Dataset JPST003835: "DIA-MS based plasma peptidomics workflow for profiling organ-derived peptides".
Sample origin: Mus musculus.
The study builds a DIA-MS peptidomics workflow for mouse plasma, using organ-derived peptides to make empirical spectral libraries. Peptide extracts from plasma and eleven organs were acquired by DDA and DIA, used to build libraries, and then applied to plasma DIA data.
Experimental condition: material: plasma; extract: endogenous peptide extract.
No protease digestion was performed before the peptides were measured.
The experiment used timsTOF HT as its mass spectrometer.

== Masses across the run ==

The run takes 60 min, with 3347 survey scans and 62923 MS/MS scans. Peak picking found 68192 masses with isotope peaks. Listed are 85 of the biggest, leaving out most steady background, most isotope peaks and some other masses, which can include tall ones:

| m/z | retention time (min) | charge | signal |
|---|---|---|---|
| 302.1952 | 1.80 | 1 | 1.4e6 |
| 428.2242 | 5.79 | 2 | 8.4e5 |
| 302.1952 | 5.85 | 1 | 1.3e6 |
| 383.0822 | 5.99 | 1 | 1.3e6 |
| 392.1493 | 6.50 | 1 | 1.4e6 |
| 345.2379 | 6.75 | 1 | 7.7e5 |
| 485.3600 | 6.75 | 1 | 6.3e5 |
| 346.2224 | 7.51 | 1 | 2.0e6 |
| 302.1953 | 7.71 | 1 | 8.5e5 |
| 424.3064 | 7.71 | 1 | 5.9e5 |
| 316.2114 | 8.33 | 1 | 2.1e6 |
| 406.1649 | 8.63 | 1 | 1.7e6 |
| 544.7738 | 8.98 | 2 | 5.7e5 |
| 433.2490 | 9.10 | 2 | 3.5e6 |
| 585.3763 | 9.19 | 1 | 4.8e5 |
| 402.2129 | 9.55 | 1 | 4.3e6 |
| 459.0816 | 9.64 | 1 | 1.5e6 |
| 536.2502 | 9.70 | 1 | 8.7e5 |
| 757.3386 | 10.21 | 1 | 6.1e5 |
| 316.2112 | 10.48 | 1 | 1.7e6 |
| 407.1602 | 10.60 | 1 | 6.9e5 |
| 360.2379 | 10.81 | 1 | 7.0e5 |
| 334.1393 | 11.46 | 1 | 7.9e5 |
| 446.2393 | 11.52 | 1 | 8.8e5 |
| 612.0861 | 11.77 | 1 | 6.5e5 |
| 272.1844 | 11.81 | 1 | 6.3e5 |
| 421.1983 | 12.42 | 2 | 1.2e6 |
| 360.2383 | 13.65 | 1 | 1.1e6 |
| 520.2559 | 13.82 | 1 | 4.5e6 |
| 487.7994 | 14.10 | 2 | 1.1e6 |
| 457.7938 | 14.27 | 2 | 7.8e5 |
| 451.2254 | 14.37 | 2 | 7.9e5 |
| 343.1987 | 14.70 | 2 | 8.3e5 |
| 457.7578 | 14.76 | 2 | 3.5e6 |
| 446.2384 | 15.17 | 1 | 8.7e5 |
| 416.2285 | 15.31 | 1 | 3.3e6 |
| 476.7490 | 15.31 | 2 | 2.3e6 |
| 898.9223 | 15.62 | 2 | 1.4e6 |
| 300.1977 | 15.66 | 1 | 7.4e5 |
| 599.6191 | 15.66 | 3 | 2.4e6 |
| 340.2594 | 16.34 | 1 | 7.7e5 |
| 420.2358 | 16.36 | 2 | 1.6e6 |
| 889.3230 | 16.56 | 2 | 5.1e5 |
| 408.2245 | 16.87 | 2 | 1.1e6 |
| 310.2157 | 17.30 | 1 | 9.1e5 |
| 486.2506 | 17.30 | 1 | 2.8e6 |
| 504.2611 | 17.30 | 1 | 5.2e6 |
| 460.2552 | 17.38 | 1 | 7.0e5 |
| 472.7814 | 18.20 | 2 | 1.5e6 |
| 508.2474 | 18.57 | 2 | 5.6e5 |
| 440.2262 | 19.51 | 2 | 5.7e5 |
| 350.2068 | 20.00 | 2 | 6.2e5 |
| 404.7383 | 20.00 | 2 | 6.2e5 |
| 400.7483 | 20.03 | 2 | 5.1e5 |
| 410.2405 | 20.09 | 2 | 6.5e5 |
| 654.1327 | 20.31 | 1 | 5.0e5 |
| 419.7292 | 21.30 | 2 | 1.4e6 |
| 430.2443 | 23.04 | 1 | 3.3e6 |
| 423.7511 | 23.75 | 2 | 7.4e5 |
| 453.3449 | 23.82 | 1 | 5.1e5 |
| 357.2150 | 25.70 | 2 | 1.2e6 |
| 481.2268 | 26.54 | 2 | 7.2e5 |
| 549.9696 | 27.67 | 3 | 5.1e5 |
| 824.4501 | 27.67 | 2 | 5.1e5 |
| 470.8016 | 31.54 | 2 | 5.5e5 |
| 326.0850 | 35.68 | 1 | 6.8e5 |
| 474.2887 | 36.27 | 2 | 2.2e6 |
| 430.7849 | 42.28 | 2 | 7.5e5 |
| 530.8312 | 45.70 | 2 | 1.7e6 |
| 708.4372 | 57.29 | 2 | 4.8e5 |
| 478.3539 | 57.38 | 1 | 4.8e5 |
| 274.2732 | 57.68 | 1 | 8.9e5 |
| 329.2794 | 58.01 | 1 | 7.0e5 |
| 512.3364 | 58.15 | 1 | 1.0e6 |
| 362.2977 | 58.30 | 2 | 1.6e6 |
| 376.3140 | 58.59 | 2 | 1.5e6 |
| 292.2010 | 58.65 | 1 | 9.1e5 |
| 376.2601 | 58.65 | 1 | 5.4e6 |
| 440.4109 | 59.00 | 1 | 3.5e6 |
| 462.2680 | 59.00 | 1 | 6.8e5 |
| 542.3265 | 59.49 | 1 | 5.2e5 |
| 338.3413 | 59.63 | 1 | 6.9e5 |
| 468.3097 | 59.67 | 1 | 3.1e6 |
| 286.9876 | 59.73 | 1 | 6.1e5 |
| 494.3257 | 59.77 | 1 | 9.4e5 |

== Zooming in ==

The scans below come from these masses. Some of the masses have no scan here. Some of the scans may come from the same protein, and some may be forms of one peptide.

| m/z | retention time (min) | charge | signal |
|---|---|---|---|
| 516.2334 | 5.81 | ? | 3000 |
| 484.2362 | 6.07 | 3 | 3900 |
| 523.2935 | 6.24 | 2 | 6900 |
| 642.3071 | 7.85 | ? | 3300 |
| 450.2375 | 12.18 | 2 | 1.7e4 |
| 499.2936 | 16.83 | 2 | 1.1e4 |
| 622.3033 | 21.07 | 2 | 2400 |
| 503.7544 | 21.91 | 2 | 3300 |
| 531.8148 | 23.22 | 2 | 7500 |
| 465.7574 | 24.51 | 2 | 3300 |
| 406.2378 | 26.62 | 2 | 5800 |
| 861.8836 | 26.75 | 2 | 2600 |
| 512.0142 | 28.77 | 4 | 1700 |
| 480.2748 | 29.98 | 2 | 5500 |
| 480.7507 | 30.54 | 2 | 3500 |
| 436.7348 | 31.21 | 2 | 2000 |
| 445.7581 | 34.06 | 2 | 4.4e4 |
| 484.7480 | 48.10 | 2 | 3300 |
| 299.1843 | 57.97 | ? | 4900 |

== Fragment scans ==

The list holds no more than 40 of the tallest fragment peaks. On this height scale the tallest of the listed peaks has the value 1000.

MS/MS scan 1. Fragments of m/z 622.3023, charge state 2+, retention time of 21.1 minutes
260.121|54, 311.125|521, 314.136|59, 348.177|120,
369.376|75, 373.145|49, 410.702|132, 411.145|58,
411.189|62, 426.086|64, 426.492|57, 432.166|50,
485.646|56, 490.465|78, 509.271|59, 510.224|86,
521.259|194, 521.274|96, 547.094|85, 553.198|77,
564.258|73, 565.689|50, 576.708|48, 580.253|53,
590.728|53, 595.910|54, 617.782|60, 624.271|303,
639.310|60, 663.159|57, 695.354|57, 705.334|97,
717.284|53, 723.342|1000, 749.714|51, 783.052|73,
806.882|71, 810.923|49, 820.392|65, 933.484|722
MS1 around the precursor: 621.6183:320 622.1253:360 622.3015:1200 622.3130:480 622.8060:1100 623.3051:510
Rank 1: DGVTHNVPIYE - 99%
Fragment assignments: b7 723.34, b9 933.48, y2 311.13, b6 624.27, y4 521.26, b8(2+) 410.70, b7-H2O 705.33, b5 510.22, b8 820.39

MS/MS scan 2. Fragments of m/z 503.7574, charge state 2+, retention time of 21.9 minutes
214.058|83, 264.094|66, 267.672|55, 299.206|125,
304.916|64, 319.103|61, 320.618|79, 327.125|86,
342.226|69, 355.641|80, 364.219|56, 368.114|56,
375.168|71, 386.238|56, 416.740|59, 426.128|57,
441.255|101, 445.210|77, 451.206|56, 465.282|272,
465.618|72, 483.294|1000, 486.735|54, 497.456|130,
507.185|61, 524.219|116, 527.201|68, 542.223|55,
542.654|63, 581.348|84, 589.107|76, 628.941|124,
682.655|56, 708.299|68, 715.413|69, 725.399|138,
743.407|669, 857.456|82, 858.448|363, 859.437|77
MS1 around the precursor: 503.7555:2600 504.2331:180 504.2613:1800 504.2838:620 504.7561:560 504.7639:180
Rank 1: KGLPSPYNM - 99%
Fragment assignments: b5 483.29, b7 743.41, b5-H2O 465.28, b7-H2O 725.40, b3 299.21, y4 524.22, b8 857.46, int(PSPY) 445.21, int(PYN) 375.17, a7 715.41, y6 708.30, y4-NH3 507.19

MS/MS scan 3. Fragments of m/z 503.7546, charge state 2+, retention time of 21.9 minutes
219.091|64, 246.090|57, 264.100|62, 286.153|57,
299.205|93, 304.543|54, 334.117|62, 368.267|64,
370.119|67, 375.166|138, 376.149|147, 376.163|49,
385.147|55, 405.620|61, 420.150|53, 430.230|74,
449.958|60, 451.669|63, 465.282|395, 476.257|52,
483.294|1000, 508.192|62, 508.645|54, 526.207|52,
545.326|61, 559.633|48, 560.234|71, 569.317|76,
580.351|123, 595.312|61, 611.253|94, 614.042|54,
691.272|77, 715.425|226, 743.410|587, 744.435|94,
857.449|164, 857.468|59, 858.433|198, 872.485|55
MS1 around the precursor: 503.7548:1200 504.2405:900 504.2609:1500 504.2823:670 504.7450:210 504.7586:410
Same precursor as scan 2 and at about the same time. Recurring here: that scan's b3, b5, b7 and b8.
Rank 1: KGLPSPYNM - 99%
Fragment assignments: b5 483.29, b7 743.41, b5-H2O 465.28, b8 857.45, int(PYN) 375.17, b6 580.35, y5 611.25, b3 299.21, y6-NH3 691.27, y2 264.10, y2-H2O 246.09

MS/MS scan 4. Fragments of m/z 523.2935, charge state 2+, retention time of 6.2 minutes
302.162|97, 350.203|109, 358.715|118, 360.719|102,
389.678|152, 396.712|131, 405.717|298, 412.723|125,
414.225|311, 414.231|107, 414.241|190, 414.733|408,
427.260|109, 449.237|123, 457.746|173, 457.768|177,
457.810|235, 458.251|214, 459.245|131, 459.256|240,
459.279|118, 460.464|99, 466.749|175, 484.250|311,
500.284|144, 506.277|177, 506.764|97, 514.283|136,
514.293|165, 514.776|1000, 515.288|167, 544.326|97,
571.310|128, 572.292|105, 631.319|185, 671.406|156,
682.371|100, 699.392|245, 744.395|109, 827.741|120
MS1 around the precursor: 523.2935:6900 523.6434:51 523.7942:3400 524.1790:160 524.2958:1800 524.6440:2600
Rank 1: KGTKFHQSI - 95%
Fragment assignments: parent-NH3(2+) 514.78, y4 484.25, b7-NH3(2+) 405.72, b6 699.39, y5 631.32, b8(2+) 457.75, parent-H2O(2+) 514.28, y8(2+) 459.25, b8-NH3(2+) 449.24, b6(2+) 350.20, b7(2+) 414.23, b6-NH3 682.37, b5-H2O 544.33

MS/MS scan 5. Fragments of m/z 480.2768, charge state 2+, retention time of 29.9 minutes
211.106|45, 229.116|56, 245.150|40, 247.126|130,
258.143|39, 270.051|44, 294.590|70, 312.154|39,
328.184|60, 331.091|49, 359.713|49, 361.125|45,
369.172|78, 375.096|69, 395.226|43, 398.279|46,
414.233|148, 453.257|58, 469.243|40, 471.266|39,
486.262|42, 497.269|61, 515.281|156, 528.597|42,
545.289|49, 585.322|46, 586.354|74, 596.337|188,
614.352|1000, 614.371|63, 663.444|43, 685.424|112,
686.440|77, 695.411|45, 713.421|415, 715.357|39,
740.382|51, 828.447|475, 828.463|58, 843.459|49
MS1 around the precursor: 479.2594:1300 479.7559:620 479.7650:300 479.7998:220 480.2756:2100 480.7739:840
Rank 1: KGLDTVVDL - 95%
Fragment assignments: b6 614.35, b8 828.45, b7 713.42, b6-H2O 596.34, b5 515.28, b4 414.23, y2 247.13, a7 685.42, a6 586.35, b5-H2O 497.27, y3-H2O 328.18, y2-H2O 229.12, b7-H2O 695.41, b5(2+) 258.14, parent-H2O(2+) 471.27

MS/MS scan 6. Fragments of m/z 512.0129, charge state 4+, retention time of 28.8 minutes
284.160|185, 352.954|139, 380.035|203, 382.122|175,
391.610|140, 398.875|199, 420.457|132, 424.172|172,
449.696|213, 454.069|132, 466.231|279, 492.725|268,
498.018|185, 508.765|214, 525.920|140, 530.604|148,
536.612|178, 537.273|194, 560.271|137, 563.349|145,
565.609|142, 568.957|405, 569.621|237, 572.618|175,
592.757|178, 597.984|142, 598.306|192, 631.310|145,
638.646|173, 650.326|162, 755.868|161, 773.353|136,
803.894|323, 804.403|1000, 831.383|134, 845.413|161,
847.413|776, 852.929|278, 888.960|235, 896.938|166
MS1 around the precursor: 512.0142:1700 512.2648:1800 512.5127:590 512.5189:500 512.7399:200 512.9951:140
Rank 1: no reliable match

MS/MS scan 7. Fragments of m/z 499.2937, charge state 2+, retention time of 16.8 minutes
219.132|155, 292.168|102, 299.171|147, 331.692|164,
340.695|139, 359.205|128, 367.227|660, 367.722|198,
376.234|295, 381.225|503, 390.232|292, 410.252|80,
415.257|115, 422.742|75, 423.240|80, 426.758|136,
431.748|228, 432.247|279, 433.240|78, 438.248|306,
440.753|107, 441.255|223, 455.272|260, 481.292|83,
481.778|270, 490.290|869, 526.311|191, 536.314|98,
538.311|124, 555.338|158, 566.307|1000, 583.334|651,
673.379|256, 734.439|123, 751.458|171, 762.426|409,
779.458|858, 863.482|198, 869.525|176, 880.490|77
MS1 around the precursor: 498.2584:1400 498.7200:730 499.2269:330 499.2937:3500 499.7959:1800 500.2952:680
Rank 1: QGIRQPVTV - 99%
Fragment assignments: b5-NH3 566.31, parent-H2O(2+) 490.29, b7 779.46, b5 583.33, b7-H2O(2+) 381.23, b7-NH3 762.43, b4-NH3 438.25, b7(2+) 390.23, b8-NH3(2+) 432.25, b4 455.27, b8-H2O(2+) 431.75, b8-NH3 863.48, y8 869.53, a7 751.46, b6-H2O(2+) 331.69, a5 555.34, y2 219.13, b3 299.17, b6(2+) 340.70, y8-NH3(2+) 426.76, y4 415.26, b8(2+) 440.75, b5(2+) 292.17, b8 880.49

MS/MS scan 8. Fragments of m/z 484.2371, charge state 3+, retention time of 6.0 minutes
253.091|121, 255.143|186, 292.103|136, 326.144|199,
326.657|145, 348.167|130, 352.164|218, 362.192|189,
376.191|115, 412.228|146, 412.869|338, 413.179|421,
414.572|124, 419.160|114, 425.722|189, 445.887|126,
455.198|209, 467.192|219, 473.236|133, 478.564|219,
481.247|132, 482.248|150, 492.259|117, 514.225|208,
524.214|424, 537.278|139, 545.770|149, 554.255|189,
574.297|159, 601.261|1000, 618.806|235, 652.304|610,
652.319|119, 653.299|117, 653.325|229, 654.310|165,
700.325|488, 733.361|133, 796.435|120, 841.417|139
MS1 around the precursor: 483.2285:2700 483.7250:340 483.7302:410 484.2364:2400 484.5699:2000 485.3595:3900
Rank 1: DVHDGKVVSTHEQ - 99%
Fragment assignments: y5 601.26, b6 652.30, y6 700.33, b5 524.21, y3 413.18, y11(3+) 412.87, y11(2+) 618.81, b4 467.19, parent-NH3(3+) 478.56, b3 352.16, y4 514.23, b8(2+) 425.72, b6(2+) 326.66, b7-H2O 733.36, b7(2+) 376.19

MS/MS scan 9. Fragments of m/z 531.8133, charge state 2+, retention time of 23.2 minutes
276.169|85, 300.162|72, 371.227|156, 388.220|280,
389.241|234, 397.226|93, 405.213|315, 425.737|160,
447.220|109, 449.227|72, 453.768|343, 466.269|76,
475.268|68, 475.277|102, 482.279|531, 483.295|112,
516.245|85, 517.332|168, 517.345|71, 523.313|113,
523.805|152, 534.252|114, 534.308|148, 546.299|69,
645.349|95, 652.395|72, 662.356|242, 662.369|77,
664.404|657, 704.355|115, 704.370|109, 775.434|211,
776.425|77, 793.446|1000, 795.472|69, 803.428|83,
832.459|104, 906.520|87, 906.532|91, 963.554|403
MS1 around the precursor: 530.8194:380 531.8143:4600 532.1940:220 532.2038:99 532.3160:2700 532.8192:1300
Rank 1: VGIEFKEKL - 99%
Fragment assignments: y6 793.45, y5 664.40, y8(2+) 482.28, y8 963.55, y7(2+) 453.77, int(EFK) 405.21, y6-H2O(2+) 388.22, y3 389.24, y6-H2O 775.43, y4 517.33, y3-H2O 371.23, y6(2+) 397.23, y7 906.53, int(FK) 276.17, b7 803.43, y6-NH3 776.43, b8(2+) 466.27, b5 546.30

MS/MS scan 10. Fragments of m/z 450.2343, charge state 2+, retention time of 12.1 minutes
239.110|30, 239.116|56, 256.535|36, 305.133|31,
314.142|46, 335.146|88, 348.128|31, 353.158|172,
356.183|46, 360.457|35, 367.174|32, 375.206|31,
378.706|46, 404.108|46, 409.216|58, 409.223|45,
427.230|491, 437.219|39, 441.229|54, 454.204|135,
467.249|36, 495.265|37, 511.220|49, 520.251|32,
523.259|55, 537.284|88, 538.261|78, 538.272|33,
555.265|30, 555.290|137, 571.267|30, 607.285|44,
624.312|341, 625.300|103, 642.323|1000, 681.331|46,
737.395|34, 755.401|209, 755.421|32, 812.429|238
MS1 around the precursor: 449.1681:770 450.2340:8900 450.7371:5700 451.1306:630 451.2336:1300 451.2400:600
Rank 1: SGLSQHTGL - 98%
Fragment assignments: y6 642.32, y4 427.23, y6-H2O 624.31, y8 812.43, y7 755.40, int(SQH) 353.16, y5 555.29, int(SQHT) 454.20, y6-NH3 625.30, int(SQH-H2O) 335.15, y5-H2O 537.28, y5-NH3 538.26, y4-H2O 409.22, int(HT) 239.12, parent-H2O(2+) 441.23, y7-H2O 737.40, int(QHT) 367.17

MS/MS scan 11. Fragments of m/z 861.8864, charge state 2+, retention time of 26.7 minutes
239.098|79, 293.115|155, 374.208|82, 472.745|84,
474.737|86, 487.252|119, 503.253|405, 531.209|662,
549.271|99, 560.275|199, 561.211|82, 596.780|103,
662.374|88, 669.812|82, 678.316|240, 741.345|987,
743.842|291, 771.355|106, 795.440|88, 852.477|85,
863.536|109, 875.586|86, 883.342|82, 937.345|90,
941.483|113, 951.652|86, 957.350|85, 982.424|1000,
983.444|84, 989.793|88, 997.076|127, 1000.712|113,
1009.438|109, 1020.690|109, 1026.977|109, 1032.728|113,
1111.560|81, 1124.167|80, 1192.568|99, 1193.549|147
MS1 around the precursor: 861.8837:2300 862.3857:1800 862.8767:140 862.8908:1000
Rank 1: DSGDGVTHNVPIYEGY - 90%
Fragment assignments: b10 982.42, y6 741.35, b6 531.21, int(PIYE) 503.25, b13(2+) 678.32, int(PIYEG) 560.28, int(YE) 293.12, b15(2+) 771.36, b12(2+) 596.78, b12 1192.57, int(PIY) 374.21, b13-NH3(2+) 669.81, b9 883.34, y2 239.10

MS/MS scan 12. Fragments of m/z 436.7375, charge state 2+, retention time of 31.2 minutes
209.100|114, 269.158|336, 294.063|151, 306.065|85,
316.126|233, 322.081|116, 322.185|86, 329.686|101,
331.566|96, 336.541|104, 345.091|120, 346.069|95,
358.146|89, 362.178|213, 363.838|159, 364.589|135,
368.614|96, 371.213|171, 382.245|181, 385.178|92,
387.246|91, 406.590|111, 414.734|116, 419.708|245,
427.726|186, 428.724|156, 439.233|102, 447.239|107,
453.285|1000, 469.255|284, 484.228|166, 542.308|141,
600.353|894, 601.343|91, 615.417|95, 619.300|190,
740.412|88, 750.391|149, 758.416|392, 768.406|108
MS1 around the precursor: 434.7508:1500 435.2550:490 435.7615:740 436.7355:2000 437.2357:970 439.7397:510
Rank 1: NGTFAIHL - 99%
Fragment assignments: y4 453.29, y5 600.35, y7 758.42, y2 269.16, int(FAIH) 469.26, b7-H2O(2+) 362.18, parent-H2O(2+) 427.73, y3 382.25, y7-H2O 740.41, int(AIH) 322.19

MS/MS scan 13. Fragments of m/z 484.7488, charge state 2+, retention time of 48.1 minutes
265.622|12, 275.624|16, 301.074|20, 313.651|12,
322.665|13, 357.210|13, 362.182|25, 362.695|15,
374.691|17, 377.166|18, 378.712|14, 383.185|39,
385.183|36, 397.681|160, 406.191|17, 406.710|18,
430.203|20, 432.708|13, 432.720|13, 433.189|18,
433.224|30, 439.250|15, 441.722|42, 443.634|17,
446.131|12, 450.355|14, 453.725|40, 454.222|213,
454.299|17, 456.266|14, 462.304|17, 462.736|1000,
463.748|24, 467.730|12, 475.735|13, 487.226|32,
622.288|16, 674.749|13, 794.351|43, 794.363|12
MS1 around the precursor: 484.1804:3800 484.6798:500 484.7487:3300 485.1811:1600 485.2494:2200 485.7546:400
Rank 1: no peptide assigned

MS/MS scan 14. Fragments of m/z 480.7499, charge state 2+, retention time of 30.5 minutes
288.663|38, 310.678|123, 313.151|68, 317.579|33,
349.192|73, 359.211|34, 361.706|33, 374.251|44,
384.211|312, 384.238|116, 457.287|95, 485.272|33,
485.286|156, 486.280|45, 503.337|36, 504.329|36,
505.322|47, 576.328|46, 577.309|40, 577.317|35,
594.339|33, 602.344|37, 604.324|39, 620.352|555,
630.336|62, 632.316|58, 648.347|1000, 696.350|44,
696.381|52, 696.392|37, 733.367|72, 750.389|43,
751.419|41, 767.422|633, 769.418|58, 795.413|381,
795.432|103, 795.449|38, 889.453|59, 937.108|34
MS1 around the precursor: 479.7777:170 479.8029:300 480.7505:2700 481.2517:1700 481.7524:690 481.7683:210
Rank 1: AGVRTYFF - 99%
Fragment assignments: b6 648.35, a7 767.42, a6 620.35, b7 795.41, b5 485.29, b4 384.24, a5 457.29, y5 733.37, y2 313.15, b6-H2O 630.34, y7 889.45

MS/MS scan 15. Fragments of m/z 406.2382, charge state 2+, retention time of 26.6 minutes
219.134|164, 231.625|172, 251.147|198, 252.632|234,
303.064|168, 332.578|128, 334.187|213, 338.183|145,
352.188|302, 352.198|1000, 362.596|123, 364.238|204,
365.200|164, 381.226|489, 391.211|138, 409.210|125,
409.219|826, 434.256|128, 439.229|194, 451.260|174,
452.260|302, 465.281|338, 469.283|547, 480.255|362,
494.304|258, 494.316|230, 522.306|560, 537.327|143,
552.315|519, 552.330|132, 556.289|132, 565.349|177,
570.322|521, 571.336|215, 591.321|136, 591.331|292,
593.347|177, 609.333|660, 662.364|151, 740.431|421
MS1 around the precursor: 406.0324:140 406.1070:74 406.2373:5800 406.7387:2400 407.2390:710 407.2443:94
Rank 1: AGLTHLSL - 95%
Fragment assignments: int(LTH) 352.20, int(GLTH) 409.22, y4 469.28, y5 570.32, y5-H2O 552.32, y7 740.43, b5 480.26, int(LTHL) 465.28, a5 452.26, int(LTH-H2O) 334.19, int(THLS) 439.23, a6 565.35, b6 593.35, y4-H2O 451.26, b5-H2O(2+) 231.63, y2 219.13, b7-H2O 662.36, int(HLS) 338.18

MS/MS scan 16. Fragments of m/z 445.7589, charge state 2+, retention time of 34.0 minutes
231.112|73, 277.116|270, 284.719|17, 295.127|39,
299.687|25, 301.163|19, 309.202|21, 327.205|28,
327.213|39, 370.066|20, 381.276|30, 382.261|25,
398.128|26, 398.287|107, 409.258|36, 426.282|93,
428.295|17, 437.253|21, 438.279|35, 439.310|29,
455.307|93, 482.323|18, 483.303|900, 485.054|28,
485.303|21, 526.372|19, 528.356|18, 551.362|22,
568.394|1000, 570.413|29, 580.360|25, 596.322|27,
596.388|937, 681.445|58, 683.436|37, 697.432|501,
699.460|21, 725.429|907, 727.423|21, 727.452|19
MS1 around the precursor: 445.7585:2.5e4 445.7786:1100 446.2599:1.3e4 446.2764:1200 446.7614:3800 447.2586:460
Rank 1: RGLVGIEF - 95%
Fragment assignments: a6 568.39, b6 596.39, b7 725.43, b5 483.30, a7 697.43, y2-H2O 277.12, a4 398.29, b4 426.28, a5 455.31, y2 295.13, b3 327.21, b4-NH3 409.26, b3-H2O 309.20

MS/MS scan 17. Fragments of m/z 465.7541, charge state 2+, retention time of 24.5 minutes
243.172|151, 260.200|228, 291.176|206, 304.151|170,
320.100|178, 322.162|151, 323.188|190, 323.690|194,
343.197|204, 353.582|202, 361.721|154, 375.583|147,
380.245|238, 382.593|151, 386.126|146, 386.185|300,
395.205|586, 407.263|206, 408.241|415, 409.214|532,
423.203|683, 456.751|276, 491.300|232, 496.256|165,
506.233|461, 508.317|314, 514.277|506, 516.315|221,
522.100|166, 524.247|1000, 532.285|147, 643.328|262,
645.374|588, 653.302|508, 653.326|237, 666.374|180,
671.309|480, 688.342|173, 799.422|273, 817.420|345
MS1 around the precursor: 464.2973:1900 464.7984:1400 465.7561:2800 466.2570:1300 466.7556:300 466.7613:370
Rank 1: DGLHTFKL - 99%
Fragment assignments: b5 524.25, b4 423.20, y5 645.37, a4 395.21, b6-H2O 653.30, int(HTFK) 514.28, b6 671.31, b5-H2O 506.23, y7(2+) 408.24, y4 508.32, int(HTF) 386.19, parent-H2O(2+) 456.75, b7 799.42, y2 260.20, y3 407.26, y5(2+) 323.19, a5 496.26, y2-NH3 243.17

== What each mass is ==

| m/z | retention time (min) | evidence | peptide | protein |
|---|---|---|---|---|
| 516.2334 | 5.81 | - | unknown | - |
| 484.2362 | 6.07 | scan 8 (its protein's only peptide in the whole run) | DVHDGKVVSTHEQ | Krt14 (or a close relative), a contaminant (rests on one peptide) |
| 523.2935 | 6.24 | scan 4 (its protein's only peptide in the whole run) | KGTKFHQSI | Ash2l (rests on one peptide) |
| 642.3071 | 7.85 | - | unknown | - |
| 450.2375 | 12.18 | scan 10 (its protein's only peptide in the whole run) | SGLSQHTGL | Pi4ka (rests on one peptide) |
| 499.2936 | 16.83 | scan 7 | QGIRQPVTV | Dsp |
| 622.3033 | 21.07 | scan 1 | DGVTHNVPIYE | Actc1 (or a close relative) |
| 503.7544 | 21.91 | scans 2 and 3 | KGLPSPYNM | Dsp |
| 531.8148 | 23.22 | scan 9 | VGIEFKEKL | Dsp |
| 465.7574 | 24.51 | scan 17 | DGLHTFKL | Plekha6 |
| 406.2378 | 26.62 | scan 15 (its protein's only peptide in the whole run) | AGLTHLSL | Tsku (rests on one peptide) |
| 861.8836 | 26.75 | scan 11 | DSGDGVTHNVPIYEGY | Actc1 (or a close relative) |
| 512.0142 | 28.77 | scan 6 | unknown | - |
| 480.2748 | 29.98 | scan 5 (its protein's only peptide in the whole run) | KGLDTVVDL | Pmpca (rests on one peptide) |
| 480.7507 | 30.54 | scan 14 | AGVRTYFF | Plekha6 |
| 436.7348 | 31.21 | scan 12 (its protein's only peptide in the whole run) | NGTFAIHL | Serpinb9 (rests on one peptide) |
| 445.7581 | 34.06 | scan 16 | RGLVGIEF | Dsp |
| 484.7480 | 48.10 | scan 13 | unknown | - |
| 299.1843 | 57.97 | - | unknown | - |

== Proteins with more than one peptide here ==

- Scans 1 and 11: 2 peptides of Actin, alpha cardiac muscle 1 (Actc1, P68033). These scans cover residues 156-171 of its 377 residues. Each could also come from a close relative.
- Scans 2, 3, 7, 9 and 16: 4 peptides of Desmoplakin (Dsp, E9Q557). These scans cover residues 2223-2231, 2330-2341 and 2823-2831 of its 2883 residues.
- Scans 14 and 17: 2 peptides of Pleckstrin homology domain-containing family A member 6 (Plekha6, Q7TQG1). These scans cover residues 131-138 and 592-599 of its 1173 residues.